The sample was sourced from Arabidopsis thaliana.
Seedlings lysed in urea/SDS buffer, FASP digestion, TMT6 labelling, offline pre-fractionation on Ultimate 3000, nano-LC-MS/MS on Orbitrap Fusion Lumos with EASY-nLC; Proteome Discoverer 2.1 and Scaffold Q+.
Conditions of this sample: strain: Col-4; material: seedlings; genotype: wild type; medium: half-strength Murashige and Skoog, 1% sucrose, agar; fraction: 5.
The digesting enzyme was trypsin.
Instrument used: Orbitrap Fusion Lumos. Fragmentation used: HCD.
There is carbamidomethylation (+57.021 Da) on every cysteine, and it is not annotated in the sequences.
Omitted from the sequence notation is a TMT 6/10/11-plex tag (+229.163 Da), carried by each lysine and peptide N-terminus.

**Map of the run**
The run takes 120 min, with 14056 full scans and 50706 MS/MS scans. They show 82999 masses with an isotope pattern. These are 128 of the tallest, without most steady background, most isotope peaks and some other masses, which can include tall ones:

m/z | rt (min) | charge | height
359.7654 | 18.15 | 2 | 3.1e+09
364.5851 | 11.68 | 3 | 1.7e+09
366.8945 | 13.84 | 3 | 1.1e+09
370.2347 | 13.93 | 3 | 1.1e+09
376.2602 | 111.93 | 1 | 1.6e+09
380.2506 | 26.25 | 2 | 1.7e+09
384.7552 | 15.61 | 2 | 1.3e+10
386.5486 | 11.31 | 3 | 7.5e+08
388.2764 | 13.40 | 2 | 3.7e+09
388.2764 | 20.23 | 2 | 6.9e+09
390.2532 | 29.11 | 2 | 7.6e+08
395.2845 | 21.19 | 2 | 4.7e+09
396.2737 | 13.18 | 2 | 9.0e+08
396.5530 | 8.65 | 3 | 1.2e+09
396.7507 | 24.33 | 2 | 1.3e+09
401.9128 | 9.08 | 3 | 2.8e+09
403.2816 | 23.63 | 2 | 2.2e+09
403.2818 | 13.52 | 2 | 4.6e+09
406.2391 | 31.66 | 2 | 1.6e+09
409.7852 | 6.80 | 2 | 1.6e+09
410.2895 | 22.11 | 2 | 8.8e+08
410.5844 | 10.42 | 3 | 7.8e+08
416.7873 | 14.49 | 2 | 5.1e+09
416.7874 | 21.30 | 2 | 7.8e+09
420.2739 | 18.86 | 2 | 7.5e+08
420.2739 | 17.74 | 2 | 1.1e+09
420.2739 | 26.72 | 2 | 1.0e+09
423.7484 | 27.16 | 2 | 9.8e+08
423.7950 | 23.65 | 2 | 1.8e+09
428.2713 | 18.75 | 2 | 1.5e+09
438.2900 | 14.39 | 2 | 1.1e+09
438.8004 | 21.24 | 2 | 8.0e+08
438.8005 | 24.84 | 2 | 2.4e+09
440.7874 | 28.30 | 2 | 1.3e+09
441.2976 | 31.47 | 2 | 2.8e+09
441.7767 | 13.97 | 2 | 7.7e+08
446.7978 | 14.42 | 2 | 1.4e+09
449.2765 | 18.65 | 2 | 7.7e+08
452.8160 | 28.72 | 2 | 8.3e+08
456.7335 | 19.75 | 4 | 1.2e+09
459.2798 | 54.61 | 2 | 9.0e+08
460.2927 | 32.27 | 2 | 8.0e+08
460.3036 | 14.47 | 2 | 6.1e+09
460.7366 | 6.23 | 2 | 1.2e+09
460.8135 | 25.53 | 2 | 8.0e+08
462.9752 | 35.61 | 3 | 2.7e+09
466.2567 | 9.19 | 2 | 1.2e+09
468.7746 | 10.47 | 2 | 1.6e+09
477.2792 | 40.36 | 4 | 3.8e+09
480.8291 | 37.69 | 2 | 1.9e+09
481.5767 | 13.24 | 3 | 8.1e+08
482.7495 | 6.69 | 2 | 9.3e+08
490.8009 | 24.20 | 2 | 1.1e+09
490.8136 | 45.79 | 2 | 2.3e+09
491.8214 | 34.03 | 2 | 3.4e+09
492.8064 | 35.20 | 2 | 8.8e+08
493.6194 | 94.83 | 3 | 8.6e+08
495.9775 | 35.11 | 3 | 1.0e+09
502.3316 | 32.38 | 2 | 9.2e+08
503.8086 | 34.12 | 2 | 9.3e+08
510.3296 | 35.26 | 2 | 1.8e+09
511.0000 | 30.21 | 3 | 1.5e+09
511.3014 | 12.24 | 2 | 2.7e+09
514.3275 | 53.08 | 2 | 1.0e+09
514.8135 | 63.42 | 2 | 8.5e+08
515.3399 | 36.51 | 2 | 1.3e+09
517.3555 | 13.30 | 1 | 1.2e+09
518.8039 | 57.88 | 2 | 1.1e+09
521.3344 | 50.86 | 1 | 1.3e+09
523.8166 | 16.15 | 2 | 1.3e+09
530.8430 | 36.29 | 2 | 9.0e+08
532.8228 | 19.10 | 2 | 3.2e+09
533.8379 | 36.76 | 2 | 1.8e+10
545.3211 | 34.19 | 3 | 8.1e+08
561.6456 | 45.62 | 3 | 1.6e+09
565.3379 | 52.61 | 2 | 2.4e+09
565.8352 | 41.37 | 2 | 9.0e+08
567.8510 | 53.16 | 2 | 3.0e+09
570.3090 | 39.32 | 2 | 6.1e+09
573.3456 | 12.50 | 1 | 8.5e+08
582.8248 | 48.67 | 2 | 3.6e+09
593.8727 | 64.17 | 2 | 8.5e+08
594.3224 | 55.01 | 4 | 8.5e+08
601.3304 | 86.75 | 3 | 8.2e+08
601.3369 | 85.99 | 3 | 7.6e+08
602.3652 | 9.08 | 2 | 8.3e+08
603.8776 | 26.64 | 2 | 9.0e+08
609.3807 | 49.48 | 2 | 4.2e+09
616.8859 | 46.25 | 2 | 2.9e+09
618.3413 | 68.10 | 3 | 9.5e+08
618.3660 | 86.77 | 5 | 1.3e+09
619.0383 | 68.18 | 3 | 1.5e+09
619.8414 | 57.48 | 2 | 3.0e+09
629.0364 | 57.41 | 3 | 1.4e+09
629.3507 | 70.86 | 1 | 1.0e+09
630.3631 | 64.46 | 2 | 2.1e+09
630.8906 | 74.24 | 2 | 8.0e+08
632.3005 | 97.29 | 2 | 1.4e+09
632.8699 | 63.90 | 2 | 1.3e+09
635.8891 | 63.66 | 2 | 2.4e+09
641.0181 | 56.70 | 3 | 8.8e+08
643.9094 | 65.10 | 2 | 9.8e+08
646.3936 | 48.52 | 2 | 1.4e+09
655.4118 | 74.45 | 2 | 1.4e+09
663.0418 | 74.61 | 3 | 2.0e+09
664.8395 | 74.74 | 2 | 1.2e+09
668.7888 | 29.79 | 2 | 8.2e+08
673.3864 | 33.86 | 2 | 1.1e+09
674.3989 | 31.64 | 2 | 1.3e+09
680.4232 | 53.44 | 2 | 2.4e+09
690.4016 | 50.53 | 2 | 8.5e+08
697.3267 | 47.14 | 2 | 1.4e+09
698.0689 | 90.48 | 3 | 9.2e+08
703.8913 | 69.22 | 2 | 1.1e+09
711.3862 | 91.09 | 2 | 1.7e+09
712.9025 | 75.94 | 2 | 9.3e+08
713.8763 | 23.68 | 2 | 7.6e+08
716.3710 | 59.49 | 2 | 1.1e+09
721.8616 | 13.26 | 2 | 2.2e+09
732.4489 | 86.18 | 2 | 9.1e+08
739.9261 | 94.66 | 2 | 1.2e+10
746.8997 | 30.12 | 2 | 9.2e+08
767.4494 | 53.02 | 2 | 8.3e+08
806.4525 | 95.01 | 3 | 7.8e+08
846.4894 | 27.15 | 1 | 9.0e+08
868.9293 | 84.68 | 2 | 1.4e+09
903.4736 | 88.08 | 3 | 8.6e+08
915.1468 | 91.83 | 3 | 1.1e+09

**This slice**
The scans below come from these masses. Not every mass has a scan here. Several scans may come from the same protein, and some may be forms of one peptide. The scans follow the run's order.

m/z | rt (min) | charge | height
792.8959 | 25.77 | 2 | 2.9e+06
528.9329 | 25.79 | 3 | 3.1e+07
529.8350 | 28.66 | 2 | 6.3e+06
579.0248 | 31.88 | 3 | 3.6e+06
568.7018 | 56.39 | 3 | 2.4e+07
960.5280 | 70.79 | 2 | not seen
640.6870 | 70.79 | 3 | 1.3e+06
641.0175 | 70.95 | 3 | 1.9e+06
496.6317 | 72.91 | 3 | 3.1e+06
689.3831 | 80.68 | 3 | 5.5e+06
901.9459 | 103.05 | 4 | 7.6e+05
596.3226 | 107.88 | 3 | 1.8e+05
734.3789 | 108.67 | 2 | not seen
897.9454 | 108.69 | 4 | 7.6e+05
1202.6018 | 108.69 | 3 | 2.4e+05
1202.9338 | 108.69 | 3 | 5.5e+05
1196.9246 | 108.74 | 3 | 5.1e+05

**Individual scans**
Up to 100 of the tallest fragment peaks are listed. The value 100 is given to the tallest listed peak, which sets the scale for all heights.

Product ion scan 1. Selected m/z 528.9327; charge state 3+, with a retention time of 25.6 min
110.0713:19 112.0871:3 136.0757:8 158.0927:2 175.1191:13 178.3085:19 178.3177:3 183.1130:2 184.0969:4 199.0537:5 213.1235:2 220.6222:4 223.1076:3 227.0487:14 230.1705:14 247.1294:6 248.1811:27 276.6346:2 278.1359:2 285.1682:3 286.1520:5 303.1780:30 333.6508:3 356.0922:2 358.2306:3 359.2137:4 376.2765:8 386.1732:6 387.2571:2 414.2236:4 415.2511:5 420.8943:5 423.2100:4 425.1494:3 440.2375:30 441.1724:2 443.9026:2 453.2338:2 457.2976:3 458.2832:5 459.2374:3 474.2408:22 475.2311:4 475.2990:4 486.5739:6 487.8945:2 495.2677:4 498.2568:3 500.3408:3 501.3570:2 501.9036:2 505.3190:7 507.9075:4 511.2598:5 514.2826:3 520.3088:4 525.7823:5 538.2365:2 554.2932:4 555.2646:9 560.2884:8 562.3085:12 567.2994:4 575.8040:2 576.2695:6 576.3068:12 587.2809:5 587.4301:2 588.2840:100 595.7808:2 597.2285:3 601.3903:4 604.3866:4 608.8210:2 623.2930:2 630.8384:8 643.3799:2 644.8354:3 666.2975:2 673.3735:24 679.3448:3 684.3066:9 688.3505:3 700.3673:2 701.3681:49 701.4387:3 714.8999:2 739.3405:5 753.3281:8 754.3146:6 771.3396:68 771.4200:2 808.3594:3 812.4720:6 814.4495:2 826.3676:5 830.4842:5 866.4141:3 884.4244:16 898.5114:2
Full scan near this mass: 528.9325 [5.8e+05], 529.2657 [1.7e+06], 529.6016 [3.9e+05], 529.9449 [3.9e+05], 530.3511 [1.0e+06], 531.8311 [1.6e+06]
What each peak is:
175.1191 y1 +R
303.1780 y2 +Q
440.2375 y3 +H
220.6222 y3++
555.2646 y4 +D
278.1359 y4++
684.3066 y5 +E
771.3396 y6 +S
386.1732 y6++
884.4244 y7 +I
359.2137 b1 +E
474.2408 b2 +D
588.2840 b3 +N
701.3681 b4 +I
814.4495 b5 +I
158.0927 y1-NH3
285.1682 y2-H2O
286.1520 y2-NH3
423.2100 y3-NH3
538.2365 y4-NH3
666.2975 y5-H2O
333.6508 y5-H2O++
753.3281 y6-H2O
754.3146 y6-NH3
866.4141 y7-H2O
560.2884 a3
673.3735 a4
110.0713 immonium H
112.0871 immonium R-NH3
230.1705 intact tag
Assignment: EDNIISEDHQR
Confidence: very high
From: Methylesterase 2 (MES2, O80476)

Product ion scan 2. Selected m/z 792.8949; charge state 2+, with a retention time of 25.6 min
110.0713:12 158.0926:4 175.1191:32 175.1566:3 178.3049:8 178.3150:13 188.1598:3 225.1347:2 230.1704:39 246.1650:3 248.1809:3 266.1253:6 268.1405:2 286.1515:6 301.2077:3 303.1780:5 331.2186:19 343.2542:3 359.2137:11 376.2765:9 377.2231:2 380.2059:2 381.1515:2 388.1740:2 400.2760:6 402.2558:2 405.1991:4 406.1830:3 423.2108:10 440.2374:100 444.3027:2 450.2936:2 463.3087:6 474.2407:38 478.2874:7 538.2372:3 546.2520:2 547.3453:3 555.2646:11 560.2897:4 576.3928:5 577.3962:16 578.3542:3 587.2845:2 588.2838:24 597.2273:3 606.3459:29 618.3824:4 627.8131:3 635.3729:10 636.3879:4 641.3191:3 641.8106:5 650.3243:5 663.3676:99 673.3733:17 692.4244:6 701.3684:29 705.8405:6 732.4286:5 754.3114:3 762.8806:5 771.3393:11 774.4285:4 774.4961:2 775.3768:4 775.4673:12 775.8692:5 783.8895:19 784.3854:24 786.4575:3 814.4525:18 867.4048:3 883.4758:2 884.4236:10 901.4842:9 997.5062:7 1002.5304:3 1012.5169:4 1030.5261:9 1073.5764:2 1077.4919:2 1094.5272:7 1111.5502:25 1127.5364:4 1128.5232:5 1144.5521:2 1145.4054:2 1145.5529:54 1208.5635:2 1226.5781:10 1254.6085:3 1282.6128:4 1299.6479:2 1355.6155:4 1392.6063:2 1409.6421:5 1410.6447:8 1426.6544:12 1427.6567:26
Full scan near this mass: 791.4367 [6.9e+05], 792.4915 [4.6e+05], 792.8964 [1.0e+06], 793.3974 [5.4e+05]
Same neutral mass as scan 1, at another charge and at about the same time. Recurring here: that scan's b4, b5, y1, y2, y3, y4, y6 and y7.
What each peak is:
175.1191 y1 +R
303.1780 y2 +Q
440.2374 y3 +H
555.2646 y4 +D
771.3393 y6 +SE
884.4236 y7 +I
997.5062 y8 +I
1111.5502 y9 +N
1226.5781 y10 +D
359.2137 b1 +E
474.2407 b2 +D
588.2838 b3 +N
701.3684 b4 +I
814.4525 b5 +I
901.4842 b6 +S
1030.5261 b7 +E
1145.5529 b8 +D
1282.6128 b9 +H
641.8106 b9++
705.8405 b10++ +Q
158.0926 y1-NH3
286.1515 y2-NH3
423.2108 y3-NH3
538.2372 y4-NH3
754.3114 y6-NH3
867.4048 y7-NH3
1094.5272 y9-NH3
1208.5635 y10-H2O
883.4758 b6-H2O
1012.5169 b7-H2O
1127.5364 b8-H2O
1128.5232 b8-NH3
331.2186 a1
560.2897 a3
673.3733 a4
786.4575 a5
1002.5304 a7
783.8895 precursor-H2O++
784.3854 precursor-NH3++
266.1253 internal HQ
381.1515 internal DHQ
110.0713 immonium H
230.1704 intact tag
Assignment: EDNIISEDHQR
Confidence: very high
From: Methylesterase 2 (MES2, O80476)

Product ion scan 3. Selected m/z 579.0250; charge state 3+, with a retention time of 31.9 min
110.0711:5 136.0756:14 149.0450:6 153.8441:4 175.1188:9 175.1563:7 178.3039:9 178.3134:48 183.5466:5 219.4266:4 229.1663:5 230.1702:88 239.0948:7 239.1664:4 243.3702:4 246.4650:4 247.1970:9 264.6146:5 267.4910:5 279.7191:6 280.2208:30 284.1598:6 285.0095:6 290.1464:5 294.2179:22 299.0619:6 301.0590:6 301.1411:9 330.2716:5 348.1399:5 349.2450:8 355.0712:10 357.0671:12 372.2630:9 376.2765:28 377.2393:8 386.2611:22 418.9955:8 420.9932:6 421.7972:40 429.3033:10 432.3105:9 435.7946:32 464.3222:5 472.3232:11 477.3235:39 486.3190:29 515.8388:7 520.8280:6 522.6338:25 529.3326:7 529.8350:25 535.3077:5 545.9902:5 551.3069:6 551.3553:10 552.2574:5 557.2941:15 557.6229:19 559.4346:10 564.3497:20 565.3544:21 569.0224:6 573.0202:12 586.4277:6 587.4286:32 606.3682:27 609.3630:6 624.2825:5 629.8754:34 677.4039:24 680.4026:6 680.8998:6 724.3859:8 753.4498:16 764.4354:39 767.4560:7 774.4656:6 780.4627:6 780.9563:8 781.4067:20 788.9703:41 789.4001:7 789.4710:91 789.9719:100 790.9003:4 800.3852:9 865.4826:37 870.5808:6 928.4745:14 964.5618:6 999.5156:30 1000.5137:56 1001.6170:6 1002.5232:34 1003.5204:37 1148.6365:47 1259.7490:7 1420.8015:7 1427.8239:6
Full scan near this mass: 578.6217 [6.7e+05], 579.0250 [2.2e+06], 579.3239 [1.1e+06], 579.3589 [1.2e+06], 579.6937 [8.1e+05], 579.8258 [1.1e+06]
What each peak is:
376.2765 y1 +K
477.3235 y2 +T
239.1664 y2++
606.3682 y3 +E
677.4039 y4 +A
764.4354 y5 +S
865.4826 y6 +T
964.5618 y7 +V
1148.6365 y9 +PS
587.4286 b1 +K
294.2179 b1++
386.2611 b3++ +PS
870.5808 b4 +V
435.7946 b4++
486.3190 b5++ +T
529.8350 b6++ +S
565.3544 b7++ +A
629.8754 b8++ +E
680.4026 b9++ +T
520.8280 b6-H2O++
559.4346 a1
573.0202 precursor-H2O+++
284.1598 internal PSV
230.1702 intact tag
680.8998 b9++ M+1
Assignment: KPSVTSAETK
Confidence: very high
From: hypothetical protein (AT9943_LOCUS11292, A0A7G2EJ78)

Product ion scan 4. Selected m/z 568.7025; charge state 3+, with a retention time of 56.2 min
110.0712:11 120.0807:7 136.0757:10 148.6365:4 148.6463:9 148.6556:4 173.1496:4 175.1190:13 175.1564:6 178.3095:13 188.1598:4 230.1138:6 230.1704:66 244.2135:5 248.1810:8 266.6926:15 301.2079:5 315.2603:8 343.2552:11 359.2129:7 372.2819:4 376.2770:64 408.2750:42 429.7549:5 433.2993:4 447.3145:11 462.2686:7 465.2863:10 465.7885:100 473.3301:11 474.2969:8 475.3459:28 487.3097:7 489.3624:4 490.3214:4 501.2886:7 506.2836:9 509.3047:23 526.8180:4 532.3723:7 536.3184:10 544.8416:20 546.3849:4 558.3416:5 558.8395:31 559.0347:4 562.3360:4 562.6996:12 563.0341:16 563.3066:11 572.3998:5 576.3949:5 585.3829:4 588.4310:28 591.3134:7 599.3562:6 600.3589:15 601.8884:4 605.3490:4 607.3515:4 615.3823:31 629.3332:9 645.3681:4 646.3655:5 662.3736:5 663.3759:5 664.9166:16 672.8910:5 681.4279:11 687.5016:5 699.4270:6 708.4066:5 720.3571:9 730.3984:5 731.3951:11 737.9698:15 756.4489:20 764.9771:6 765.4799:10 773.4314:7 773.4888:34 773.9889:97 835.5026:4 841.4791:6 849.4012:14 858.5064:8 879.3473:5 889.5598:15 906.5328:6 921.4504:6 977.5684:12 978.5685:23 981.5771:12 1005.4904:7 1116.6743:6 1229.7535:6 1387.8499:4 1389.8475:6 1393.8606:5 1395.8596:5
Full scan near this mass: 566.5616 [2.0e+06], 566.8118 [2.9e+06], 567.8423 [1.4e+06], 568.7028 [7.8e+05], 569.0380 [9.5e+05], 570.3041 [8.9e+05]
What each peak is:
376.2770 y1 +K
475.3459 y2 +V
588.4310 y3 +L
687.5016 y4 +V
465.7885 b4++
509.3047 b5++ +S
1116.6743 b6 +V
558.8395 b6++
1229.7535 b7 +L
615.3823 b7++
664.9166 b8++ +V
501.2886 y7-NH3++
562.6996 precursor-H2O+++
230.1704 intact tag
563.0341 precursor-H2O+++ M+1
Assignment: VKDESVLVK
Confidence: moderate
Not ruled out: VKEDSVLVK - very low
From: Transcription factor STKL1 (STKL1, Q8LG05), if the peptide is right

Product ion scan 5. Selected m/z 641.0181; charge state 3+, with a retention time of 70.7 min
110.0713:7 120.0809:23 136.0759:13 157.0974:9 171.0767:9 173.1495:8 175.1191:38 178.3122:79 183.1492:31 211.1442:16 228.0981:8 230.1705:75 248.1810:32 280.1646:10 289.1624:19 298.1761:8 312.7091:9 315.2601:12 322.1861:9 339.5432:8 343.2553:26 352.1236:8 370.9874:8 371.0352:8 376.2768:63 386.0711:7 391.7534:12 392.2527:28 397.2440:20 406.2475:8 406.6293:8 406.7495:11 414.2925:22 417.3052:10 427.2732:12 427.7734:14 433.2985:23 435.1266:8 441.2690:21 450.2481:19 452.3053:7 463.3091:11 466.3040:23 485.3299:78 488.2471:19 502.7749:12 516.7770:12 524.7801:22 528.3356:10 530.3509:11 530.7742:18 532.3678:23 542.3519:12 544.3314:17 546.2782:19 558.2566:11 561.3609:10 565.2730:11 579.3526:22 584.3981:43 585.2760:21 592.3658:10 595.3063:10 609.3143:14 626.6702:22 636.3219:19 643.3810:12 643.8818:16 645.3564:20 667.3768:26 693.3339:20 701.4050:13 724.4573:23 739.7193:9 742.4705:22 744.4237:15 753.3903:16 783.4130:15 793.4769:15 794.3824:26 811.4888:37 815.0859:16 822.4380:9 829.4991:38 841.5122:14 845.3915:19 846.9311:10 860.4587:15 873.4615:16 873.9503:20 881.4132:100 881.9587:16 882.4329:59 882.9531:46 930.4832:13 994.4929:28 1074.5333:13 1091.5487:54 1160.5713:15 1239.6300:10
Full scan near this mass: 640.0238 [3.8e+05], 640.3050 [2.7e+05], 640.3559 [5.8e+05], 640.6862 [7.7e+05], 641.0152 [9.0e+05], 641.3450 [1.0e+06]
What each peak is:
175.1191 y1 +R
322.1861 y2 +F
450.2481 y3 +Q
565.2730 y4 +D
693.3339 y5 +Q
794.3824 y6 +T
881.4132 y7 +S
994.4929 y8 +L
1091.5487 y9 +P
546.2782 y9++
343.2553 b1 +I
414.2925 b2 +A
485.3299 b3 +A
584.3981 b4 +V
742.4705 b6 +GT
829.4991 b7 +S
1074.5333 y9-NH3
1160.5713 y10-H2O
724.4573 b6-H2O
811.4888 b7-H2O
315.2601 a1
280.1646 internal SPL-H2O
298.1761 internal SPL
120.0809 immonium F
230.1705 intact tag
Assignment: IAAVGTSPLSTQDQFR at M+1
Confidence: very high
From: hypothetical protein (AT9943_LOCUS11292, A0A7G2EJ78)

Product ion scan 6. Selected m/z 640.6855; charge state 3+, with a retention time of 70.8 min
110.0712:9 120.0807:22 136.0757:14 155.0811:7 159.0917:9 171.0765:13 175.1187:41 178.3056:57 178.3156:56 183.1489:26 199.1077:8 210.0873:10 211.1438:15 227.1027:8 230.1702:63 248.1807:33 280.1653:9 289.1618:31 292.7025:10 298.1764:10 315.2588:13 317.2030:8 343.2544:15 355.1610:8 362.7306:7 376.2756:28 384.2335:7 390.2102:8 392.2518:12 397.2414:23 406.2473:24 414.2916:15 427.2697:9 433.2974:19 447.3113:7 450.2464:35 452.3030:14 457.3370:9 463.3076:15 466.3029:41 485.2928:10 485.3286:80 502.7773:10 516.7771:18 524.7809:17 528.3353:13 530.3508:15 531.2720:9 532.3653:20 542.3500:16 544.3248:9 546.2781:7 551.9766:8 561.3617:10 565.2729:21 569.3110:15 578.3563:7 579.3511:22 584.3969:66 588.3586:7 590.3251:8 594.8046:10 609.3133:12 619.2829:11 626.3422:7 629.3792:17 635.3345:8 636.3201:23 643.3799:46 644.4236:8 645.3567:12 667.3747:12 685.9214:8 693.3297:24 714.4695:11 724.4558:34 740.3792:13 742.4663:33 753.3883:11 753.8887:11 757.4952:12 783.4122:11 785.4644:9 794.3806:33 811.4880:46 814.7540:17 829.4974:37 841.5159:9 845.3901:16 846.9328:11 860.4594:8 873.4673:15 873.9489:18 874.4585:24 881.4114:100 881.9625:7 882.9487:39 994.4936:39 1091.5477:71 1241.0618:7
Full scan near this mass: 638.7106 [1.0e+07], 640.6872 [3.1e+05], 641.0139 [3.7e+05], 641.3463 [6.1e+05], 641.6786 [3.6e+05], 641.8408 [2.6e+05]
What each peak is:
175.1187 y1 +R
450.2464 y3 +QF
565.2729 y4 +D
693.3297 y5 +Q
794.3806 y6 +T
881.4114 y7 +S
994.4936 y8 +L
1091.5477 y9 +P
546.2781 y9++
343.2544 b1 +I
414.2916 b2 +A
485.3286 b3 +A
584.3969 b4 +V
742.4663 b6 +GT
829.4974 b7 +S
724.4558 b6-H2O
811.4880 b7-H2O
315.2588 a1
457.3370 a3
714.4695 a6
280.1653 internal SPL-H2O
298.1764 internal SPL
120.0807 immonium F
230.1702 intact tag
Assignment: IAAVGTSPLSTQDQFR
Confidence: very high
From: hypothetical protein (AT9943_LOCUS11292, A0A7G2EJ78)

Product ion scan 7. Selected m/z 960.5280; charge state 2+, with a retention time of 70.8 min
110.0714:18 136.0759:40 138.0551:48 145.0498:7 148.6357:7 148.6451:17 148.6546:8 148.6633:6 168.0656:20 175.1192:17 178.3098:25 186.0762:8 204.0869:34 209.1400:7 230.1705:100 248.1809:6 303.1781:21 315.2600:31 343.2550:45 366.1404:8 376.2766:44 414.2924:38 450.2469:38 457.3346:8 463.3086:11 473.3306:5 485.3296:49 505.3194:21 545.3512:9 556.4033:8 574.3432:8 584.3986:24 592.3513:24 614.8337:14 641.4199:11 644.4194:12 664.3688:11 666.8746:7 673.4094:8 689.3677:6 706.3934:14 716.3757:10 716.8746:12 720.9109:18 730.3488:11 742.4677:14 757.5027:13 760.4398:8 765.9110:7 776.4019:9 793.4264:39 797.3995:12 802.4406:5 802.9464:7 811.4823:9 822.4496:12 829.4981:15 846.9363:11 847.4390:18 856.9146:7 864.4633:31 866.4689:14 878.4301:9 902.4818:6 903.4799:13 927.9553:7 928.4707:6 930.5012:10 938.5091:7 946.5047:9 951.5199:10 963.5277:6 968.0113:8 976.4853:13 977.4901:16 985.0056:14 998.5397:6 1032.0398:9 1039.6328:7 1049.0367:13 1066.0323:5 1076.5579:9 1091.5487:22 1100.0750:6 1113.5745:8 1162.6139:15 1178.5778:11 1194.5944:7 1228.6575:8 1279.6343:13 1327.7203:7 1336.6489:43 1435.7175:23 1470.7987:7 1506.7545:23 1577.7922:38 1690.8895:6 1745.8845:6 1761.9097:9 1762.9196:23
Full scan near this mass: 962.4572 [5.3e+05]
The same neutral mass as scan 6, in a different charge state and at about the same time. Recurring here: that scan's b2, b3, b4, b6, b7, y1, y3 and y9.
What each peak is:
175.1192 y1 +R
450.2469 y3 +QF
1091.5487 y9
1178.5778 y10 +S
1279.6343 y11 +T
1336.6489 y12 +G
1435.7175 y13 +V
1506.7545 y14 +A
1577.7922 y15 +A
343.2550 b1 +I
414.2924 b2 +A
485.3296 b3 +A
584.3986 b4 +V
641.4199 b5 +G
742.4677 b6 +T
829.4981 b7 +S
1039.6328 b9 +PL
1470.7987 b13
976.4853 y8-H2O
811.4823 b7-H2O
315.2600 a1
457.3346 a3
556.4033 a4
951.5199 precursor-H2O++
230.1705 intact tag
Assignment: IAAVGTSPLSTQDQFR
Confidence: very high
From: hypothetical protein (AT9943_LOCUS11292, A0A7G2EJ78)

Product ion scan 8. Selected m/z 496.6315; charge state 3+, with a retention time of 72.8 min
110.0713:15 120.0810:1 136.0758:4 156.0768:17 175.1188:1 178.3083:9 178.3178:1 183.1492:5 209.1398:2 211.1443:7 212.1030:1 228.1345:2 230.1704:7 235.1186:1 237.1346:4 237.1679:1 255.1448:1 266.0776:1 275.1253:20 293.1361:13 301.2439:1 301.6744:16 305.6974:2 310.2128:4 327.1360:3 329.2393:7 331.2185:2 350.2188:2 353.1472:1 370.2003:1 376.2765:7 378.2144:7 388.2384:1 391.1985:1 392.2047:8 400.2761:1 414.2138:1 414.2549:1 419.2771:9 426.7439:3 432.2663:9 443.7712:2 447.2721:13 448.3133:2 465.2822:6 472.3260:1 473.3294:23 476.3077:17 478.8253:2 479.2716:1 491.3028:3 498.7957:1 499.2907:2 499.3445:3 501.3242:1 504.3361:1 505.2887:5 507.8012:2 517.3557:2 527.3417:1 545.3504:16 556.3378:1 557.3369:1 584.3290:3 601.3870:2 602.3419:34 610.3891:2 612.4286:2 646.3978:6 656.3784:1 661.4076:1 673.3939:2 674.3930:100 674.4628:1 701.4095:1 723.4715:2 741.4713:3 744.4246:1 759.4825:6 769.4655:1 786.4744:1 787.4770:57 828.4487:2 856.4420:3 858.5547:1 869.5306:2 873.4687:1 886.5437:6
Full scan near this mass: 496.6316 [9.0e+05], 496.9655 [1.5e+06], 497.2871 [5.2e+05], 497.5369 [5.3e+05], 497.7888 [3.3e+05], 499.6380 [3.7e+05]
What each peak is:
156.0768 y1 +H
293.1361 y2 +H
392.2047 y3 +V
505.2887 y4 +L
602.3419 y5 +P
301.6744 y5++
701.4095 y6 +V
331.2185 b1 +T
432.2663 b2 +T
545.3504 b3 +L
674.3930 b4 +E
787.4770 b5 +L
886.5437 b6 +V
275.1253 y2-H2O
414.2549 b2-H2O
527.3417 b3-H2O
656.3784 b4-H2O
769.4655 b5-H2O
517.3557 a3
646.3978 a4
759.4825 a5
858.5547 a6
183.1492 internal PL-CO
209.1398 internal VH-CO
211.1443 internal PL
237.1346 internal VH
310.2128 internal LVP
350.2188 internal LVH
447.2721 internal PLVH
110.0713 immonium H
230.1704 intact tag
Assignment: TTLELVPLVHH
Confidence: very high
From: Cytochrome P450 71B7 (CYP71B7, Q96514)
Likely interfering peptide: VFPNGEVQYLHPK (4+, m/z 497.29): y1 376.2765, y2 473.3294, b2 476.3077, y3 610.3891, y4 723.4715, b5 744.4246, b6 873.4687

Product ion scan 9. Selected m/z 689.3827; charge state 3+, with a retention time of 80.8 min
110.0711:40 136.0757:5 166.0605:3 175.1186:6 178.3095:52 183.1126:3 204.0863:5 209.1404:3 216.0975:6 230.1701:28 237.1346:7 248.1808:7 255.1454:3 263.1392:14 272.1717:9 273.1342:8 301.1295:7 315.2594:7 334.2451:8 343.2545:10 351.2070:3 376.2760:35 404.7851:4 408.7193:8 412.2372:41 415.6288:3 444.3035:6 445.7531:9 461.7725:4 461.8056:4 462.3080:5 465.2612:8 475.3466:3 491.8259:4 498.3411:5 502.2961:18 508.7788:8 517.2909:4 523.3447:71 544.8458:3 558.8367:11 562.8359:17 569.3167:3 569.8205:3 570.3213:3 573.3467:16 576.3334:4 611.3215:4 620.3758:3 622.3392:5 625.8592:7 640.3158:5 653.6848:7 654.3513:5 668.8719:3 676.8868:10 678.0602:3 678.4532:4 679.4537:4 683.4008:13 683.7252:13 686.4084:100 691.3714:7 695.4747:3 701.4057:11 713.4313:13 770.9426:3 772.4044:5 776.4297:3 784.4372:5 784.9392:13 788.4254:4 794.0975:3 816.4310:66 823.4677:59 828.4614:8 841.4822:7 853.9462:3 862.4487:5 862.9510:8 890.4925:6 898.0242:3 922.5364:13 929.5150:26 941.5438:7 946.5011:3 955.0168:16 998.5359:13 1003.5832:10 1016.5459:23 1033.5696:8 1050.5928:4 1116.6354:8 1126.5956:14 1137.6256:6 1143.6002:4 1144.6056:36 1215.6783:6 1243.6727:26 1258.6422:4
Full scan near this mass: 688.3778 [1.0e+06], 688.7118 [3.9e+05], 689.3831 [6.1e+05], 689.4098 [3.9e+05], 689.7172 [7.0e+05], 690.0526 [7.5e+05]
What each peak is:
376.2760 y1 +K
523.3447 y2 +F
686.4084 y3 +Y
823.4677 y4 +H
412.2372 y4++
922.5364 y5 +V
461.7725 y5++
1050.5928 y6 +Q
1137.6256 y7 +S
569.3167 y7++
625.8592 y8++ +L
862.4487 y12++
343.2545 b1 +I
444.3035 b2 +T
573.3467 b3 +E
701.4057 b4 +Q
816.4310 b5 +D
929.5150 b6 +L
1016.5459 b7 +S
1144.6056 b8 +Q
1243.6727 b9 +V
772.4044 b11++ +HY
1033.5696 y6-NH3
517.2909 y6-NH3++
998.5359 b7-H2O
1126.5956 b8-H2O
315.2594 a1
1215.6783 a9
209.1404 internal VH-CO
216.0975 internal SQ
237.1346 internal VH
273.1342 internal HY-CO
301.1295 internal HY
110.0711 immonium H
136.0757 immonium Y
230.1701 intact tag
569.8205 y7++ M+1
570.3213 y7++ M+2
862.9510 y12++ M+1
Assignment: ITEQDLSQVHYFK
Confidence: very high
From: Cytochrome P450 71B7 (CYP71B7, Q96514)
Likely interfering peptide: RPVILNSDLDSQLIPR (3+, m/z 689.07): y1 175.1186, y2 272.1717, y4 498.3411, b4 695.4747, y6 713.4313, y7 828.4614, y8 941.5438, y10 1143.6002

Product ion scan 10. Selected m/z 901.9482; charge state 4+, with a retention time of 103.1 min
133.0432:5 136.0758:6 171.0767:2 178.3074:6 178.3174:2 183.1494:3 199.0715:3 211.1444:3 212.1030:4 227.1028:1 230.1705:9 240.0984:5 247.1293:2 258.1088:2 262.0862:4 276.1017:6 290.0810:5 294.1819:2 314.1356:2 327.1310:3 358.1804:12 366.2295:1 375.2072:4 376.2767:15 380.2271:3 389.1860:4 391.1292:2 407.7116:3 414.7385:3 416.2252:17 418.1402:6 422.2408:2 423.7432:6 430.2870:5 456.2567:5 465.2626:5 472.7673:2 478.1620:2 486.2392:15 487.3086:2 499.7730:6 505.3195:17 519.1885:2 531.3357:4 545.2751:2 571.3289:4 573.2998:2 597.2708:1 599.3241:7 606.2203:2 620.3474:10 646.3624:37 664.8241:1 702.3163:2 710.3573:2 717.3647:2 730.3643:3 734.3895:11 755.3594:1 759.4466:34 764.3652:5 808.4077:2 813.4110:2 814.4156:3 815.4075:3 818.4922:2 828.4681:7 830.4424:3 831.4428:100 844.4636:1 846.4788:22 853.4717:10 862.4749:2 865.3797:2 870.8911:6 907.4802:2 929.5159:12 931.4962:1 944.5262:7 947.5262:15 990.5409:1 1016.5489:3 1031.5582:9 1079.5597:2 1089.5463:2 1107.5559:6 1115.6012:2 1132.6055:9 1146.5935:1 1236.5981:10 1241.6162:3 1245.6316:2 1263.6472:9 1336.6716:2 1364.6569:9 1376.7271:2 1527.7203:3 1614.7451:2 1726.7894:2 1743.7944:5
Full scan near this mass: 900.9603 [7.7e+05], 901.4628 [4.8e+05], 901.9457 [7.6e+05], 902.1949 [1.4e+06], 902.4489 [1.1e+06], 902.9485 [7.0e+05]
What each peak is:
376.2767 y1 +K
505.3195 y2 +E
620.3474 y3 +D
734.3895 y4 +N
831.4428 y5 +P
416.2252 y5++
944.5262 y6 +L
472.7673 y6++
1031.5582 y7 +S
1132.6055 y8 +T
1263.6472 y9 +M
1376.7271 y10 +L
430.2870 b2 +SI
531.3357 b3 +T
646.3624 b4 +D
759.4466 b5 +I
846.4788 b6 +S
947.5262 b7 +T
1107.5559 b8 +C
1236.5981 b9 +E
1364.6569 b10 +Q
1527.7203 b11 +Y
1614.7451 b12 +S
1743.7944 b13 +E
487.3086 y2-H2O
717.3647 y4-NH3
814.4156 y5-NH3
407.7116 y5-NH3++
1245.6316 y9-H2O
828.4681 b6-H2O
929.5159 b7-H2O
1089.5463 b8-H2O
1079.5597 a8
1336.6716 a10
183.1494 internal PL-CO
211.1444 internal PL
212.1030 internal PN
227.1028 internal EP
240.0984 internal EQ-H2O
258.1088 internal EQ
262.0862 internal TC
276.1017 internal M[+15.9949]Q
290.0810 internal CE
314.1356 internal SEP
327.1310 internal PND
358.1804 internal PLM[+15.9949]
389.1860 internal LM[+15.9949]Q
391.1292 internal TCE
418.1402 internal CEQ
478.1620 internal STCE
486.2392 internal PLM[+15.9949]Q
519.1885 internal TCEQ
599.3241 internal PLM[+15.9949]QL
730.3643 internal PLM[+15.9949]QLM
133.0432 immonium C(cam)
136.0758 immonium Y
230.1705 intact tag
Assignment: SITDISTCEQYSEPLM[+15.9949]QLMTSLPNDEK
Confidence: very high
From: Methylesterase 2 (MES2, O80476)

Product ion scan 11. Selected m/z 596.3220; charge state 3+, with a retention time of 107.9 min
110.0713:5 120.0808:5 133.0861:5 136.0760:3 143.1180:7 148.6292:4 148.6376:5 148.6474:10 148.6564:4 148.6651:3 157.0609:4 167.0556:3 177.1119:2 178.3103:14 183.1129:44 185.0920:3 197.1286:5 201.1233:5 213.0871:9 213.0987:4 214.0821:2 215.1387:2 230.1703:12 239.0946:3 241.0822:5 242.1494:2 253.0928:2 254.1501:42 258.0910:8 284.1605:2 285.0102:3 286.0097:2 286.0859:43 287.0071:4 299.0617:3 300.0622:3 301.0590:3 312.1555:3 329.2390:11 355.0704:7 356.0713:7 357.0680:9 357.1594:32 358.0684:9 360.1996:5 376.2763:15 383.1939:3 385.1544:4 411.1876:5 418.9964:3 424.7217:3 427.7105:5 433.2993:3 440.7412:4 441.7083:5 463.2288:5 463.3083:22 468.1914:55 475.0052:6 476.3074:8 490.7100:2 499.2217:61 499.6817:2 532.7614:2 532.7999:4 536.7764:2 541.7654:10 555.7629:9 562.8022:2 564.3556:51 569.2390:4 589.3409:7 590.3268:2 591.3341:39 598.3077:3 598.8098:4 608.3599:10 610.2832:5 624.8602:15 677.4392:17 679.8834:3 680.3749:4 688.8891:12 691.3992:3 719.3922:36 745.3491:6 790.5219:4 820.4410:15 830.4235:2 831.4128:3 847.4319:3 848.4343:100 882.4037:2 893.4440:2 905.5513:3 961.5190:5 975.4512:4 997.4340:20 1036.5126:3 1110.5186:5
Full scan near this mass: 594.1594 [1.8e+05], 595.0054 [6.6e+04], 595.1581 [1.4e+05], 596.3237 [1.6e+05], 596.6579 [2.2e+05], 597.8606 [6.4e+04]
What each peak is:
376.2763 y1 +K
564.3556 y3 +ST
677.4392 y4 +L
790.5219 y5 +L
905.5513 y6 +D
468.1914 b2 +E[+37.9469]A
569.2390 b3 +T
882.4037 b6 +EAL
997.4340 b7 +D
1110.5186 b8 +L
230.1703 intact tag
Assignment: EATEALDLLSTK, carrying a calcium ion in place of two protons (+37.947 Da) at an undetermined site
Confidence: high
From: hypothetical protein (AT9943_LOCUS11292, A0A7G2EJ78)

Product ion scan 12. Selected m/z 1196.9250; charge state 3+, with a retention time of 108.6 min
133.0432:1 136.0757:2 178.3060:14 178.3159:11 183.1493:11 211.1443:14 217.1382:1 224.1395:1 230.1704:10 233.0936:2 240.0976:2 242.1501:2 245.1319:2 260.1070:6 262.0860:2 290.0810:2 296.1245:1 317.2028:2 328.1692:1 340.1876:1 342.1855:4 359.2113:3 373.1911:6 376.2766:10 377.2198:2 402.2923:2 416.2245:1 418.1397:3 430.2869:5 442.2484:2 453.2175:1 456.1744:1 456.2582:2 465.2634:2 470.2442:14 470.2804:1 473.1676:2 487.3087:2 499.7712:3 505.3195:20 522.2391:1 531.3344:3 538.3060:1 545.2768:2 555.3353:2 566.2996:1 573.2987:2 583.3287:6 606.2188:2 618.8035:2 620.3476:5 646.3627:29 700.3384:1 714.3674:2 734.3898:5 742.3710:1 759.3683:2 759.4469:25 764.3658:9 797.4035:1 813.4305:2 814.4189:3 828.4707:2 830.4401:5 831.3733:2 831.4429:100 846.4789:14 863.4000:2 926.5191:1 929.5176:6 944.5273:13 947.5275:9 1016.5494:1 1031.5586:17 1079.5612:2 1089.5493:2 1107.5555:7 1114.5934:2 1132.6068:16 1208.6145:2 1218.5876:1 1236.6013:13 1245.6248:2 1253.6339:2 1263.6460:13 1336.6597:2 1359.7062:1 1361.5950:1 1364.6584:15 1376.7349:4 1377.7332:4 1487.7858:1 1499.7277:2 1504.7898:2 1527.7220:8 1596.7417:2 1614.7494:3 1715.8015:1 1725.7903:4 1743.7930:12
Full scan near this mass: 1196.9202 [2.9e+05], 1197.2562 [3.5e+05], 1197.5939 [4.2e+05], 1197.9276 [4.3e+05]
Against scan 10, the neutral mass is about 16.01 Da lighter. Shared peaks include scan 10's y4, y5, y5++, y6, y7, y8, y9 and y10.
What each peak is:
376.2766 y1 +K
505.3195 y2 +E
620.3476 y3 +D
734.3898 y4 +N
831.4429 y5 +P
416.2245 y5++
944.5273 y6 +L
1031.5586 y7 +S
1132.6068 y8 +T
1263.6460 y9 +M
1376.7349 y10 +L
1504.7898 y11 +Q
317.2028 b1 +S
430.2869 b2 +I
531.3344 b3 +T
646.3627 b4 +D
759.4469 b5 +I
846.4789 b6 +S
947.5275 b7 +T
1107.5555 b8 +C
1236.6013 b9 +E
1364.6584 b10 +Q
1527.7220 b11 +Y
1614.7494 b12 +S
1743.7930 b13 +E
487.3087 y2-H2O
813.4305 y5-H2O
814.4189 y5-NH3
926.5191 y6-H2O
1114.5934 y8-H2O
1359.7062 y10-NH3
828.4707 b6-H2O
929.5176 b7-H2O
1089.5493 b8-H2O
1218.5876 b9-H2O
1596.7417 b12-H2O
1725.7903 b13-H2O
402.2923 a2
1079.5612 a8
1336.6597 a10
1499.7277 a11
1715.8015 a13
183.1493 internal PL-CO
211.1443 internal PL
217.1382 internal LM-CO
233.0936 internal MT
242.1501 internal QL
245.1319 internal LM
260.1070 internal MQ
262.0860 internal TC
290.0810 internal CE
340.1876 internal EPL
342.1855 internal PLM
373.1911 internal LMQ
418.1397 internal CEQ
456.1744 internal PNDE
470.2442 internal PLMQ
583.3287 internal PLMQL
714.3674 internal PLMQLM
133.0432 immonium C(cam)
136.0757 immonium Y
230.1704 intact tag
1377.7332 y10 M+1
Assignment: SITDISTCEQYSEPLMQLMTSLPNDEK
Confidence: very high
From: Methylesterase 2 (MES2, O80476)

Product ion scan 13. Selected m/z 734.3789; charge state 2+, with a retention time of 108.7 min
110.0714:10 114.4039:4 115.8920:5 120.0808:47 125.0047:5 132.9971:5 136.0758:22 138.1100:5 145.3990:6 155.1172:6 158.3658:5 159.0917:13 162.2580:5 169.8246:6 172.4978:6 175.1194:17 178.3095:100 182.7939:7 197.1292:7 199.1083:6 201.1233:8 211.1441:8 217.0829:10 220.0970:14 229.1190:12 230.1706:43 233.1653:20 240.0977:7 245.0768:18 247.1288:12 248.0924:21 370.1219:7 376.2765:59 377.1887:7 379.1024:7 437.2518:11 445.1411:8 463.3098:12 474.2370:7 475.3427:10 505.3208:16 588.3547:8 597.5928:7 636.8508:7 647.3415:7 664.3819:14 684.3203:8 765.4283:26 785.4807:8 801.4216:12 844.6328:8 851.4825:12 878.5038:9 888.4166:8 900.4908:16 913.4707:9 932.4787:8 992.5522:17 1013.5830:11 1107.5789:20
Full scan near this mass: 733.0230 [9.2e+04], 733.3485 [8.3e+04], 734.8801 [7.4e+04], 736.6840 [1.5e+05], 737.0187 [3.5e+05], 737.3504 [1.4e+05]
What each peak is: none
Assignment: no peptide assigned

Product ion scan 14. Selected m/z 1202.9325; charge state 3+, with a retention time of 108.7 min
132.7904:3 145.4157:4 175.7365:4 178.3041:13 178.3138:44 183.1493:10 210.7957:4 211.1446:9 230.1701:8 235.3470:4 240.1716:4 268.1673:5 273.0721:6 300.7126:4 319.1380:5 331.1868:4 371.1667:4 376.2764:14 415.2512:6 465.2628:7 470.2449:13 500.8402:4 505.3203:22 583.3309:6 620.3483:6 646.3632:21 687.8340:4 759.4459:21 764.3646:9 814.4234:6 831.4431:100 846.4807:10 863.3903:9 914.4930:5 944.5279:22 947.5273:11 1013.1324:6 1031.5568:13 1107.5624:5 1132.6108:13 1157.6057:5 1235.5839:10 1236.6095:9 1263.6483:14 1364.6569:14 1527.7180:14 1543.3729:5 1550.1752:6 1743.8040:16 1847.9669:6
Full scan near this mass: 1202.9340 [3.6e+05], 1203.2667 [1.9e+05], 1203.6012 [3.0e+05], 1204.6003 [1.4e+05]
What each peak is:
376.2764 y1 +K
505.3203 y2 +E
620.3483 y3 +D
831.4431 y5 +PN
944.5279 y6 +L
1031.5568 y7 +S
1132.6108 y8 +T
1263.6483 y9 +M
646.3632 b4
759.4459 b5 +I
846.4807 b6 +S
947.5273 b7 +T
1107.5624 b8 +C
1236.6095 b9 +E
1364.6569 b10 +Q
1527.7180 b11 +Y
1743.8040 b13 +SE
814.4234 y5-NH3
183.1493 internal PL-CO
211.1446 internal PL
230.1701 intact tag
Assignment: SITDISTCEQYSEPLM[+15.9949]QLMTSLPNDEK at M+2
Confidence: high
From: Methylesterase 2 (MES2, O80476)

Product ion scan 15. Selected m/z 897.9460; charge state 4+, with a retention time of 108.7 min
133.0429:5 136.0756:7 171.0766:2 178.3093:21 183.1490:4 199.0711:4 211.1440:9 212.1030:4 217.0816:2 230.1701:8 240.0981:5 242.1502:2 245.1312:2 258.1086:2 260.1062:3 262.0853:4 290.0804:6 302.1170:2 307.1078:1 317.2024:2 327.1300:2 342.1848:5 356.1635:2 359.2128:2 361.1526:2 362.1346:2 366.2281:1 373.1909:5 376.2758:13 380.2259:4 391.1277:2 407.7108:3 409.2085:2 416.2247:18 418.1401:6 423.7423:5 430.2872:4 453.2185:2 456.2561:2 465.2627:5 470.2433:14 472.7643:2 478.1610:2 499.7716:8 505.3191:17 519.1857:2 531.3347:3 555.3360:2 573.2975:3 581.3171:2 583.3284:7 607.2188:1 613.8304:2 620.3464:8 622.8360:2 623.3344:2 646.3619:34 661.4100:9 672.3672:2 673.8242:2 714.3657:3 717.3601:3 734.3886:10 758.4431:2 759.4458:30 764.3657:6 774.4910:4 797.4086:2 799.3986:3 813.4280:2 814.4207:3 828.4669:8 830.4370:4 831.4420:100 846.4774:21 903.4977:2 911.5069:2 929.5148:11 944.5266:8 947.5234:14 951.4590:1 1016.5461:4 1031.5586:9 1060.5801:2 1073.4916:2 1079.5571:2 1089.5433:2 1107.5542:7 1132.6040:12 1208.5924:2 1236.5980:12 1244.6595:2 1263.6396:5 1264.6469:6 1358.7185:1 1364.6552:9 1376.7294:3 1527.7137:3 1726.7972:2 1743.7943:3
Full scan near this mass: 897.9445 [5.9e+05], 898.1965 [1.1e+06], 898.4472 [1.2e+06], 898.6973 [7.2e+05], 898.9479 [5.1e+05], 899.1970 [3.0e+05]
The same neutral mass as scan 12, at another charge and at about the same time. Shared peaks include that scan's y4, y5, y5++, y6, y7, y8, y9 and y10.
What each peak is:
376.2758 y1 +K
505.3191 y2 +E
620.3464 y3 +D
734.3886 y4 +N
831.4420 y5 +P
416.2247 y5++
944.5266 y6 +L
472.7643 y6++
1031.5586 y7 +S
1132.6040 y8 +T
1263.6396 y9 +M
1376.7294 y10 +L
317.2024 b1 +S
430.2872 b2 +I
531.3347 b3 +T
646.3619 b4 +D
759.4458 b5 +I
846.4774 b6 +S
947.5234 b7 +T
1107.5542 b8 +C
1236.5980 b9 +E
1364.6552 b10 +Q
1527.7137 b11 +Y
1743.7943 b13 +SE
717.3601 y4-NH3
813.4280 y5-H2O
814.4207 y5-NH3
407.7108 y5-NH3++
1358.7185 y10-H2O
828.4669 b6-H2O
929.5148 b7-H2O
1089.5433 b8-H2O
1079.5571 a8
183.1490 internal PL-CO
199.0711 internal TD-H2O
211.1440 internal PL
212.1030 internal PN
217.0816 internal TD
240.0981 internal EQ-H2O
242.1502 internal QL
245.1312 internal LM
258.1086 internal EQ
260.1062 internal MQ
262.0853 internal TC
290.0804 internal CE
327.1300 internal PND
342.1848 internal PLM
373.1909 internal LMQ
391.1277 internal TCE
418.1401 internal CEQ
470.2433 internal PLMQ
478.1610 internal STCE
519.1857 internal TCEQ
583.3284 internal PLMQL
714.3657 internal PLMQLM
133.0429 immonium C(cam)
136.0756 immonium Y
230.1701 intact tag
1264.6469 y9 M+1
Assignment: SITDISTCEQYSEPLMQLMTSLPNDEK
Confidence: very high
From: Methylesterase 2 (MES2, O80476)

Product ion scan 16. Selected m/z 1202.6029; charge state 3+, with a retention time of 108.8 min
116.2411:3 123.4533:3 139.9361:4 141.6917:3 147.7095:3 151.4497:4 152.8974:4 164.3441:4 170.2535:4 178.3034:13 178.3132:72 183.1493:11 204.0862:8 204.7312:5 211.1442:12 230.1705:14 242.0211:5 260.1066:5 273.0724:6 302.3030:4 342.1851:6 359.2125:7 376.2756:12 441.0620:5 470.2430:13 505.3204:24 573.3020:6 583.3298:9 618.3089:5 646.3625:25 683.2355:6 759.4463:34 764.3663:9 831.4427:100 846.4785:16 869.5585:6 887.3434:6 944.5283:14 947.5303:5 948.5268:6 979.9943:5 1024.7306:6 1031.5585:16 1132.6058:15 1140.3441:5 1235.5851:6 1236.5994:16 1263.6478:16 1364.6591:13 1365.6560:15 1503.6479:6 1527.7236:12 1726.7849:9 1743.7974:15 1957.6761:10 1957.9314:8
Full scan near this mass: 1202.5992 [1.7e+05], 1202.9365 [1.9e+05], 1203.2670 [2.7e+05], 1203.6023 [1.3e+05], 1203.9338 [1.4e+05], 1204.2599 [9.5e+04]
What each peak is:
376.2756 y1 +K
505.3204 y2 +E
831.4427 y5 +PND
944.5283 y6 +L
1031.5585 y7 +S
1132.6058 y8 +T
1263.6478 y9 +M
646.3625 b4
759.4463 b5 +I
846.4785 b6 +S
947.5303 b7 +T
1236.5994 b9 +CE
1364.6591 b10 +Q
1527.7236 b11 +Y
1743.7974 b13 +SE
1726.7849 b13-NH3
183.1493 internal PL-CO
211.1442 internal PL
230.1705 intact tag
948.5268 b7 M+1
1365.6560 b10 M+1
Assignment: SITDISTCEQYSEPLM[+15.9949]QLMTSLPNDEK at M+1
Confidence: high
From: Methylesterase 2 (MES2, O80476)

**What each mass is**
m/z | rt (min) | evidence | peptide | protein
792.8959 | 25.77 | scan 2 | EDNIISEDHQR | MES2
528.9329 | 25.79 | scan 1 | EDNIISEDHQR | MES2
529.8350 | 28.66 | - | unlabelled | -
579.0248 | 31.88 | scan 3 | KPSVTSAETK | hypothetical protein (A0A7G2EJ78)
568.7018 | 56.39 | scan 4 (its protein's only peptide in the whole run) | VKDESVLVK (uncertain) | STKL1, if the peptide is right (rests on one peptide)
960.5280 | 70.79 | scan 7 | IAAVGTSPLSTQDQFR | hypothetical protein (A0A7G2EJ78)
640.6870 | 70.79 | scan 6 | IAAVGTSPLSTQDQFR | hypothetical protein (A0A7G2EJ78)
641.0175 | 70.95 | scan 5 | IAAVGTSPLSTQDQFR at M+1 | hypothetical protein (A0A7G2EJ78)
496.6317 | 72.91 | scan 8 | TTLELVPLVHH | CYP71B7
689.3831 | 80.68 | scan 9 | ITEQDLSQVHYFK | CYP71B7
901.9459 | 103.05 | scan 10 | SITDISTCEQYSEPLM[+15.9949]QLMTSLPNDEK | MES2
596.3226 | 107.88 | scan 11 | EATEALDLLSTK and a calcium ion in place of two protons (+37.947 Da), position not fixed by the fragments | hypothetical protein (A0A7G2EJ78)
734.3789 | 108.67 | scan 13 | unlabelled | -
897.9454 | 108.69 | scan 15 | SITDISTCEQYSEPLMQLMTSLPNDEK | MES2
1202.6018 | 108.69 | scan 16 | SITDISTCEQYSEPLM[+15.9949]QLMTSLPNDEK at M+1 | MES2
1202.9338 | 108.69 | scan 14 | SITDISTCEQYSEPLM[+15.9949]QLMTSLPNDEK at M+2 | MES2
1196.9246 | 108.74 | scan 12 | SITDISTCEQYSEPLMQLMTSLPNDEK | MES2

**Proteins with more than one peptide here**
- Scans 1, 2, 10, 12, 14, 15 and 16: 2 peptides of Methylesterase 2 (MES2, O80476). These scans cover residues 52-78 and 212-222 of its 263 residues.
- Scans 3, 5, 6, 7 and 11: 3 peptides of hypothetical protein (AT9943_LOCUS11292, A0A7G2EJ78). These scans cover residues 29-40, 1533-1542 and 1637-1652 of its 1657 residues.
- Scans 8 and 9: 2 peptides of Cytochrome P450 71B7 (CYP71B7, Q96514). These scans cover residues 347-359 and 494-504 of its 504 residues.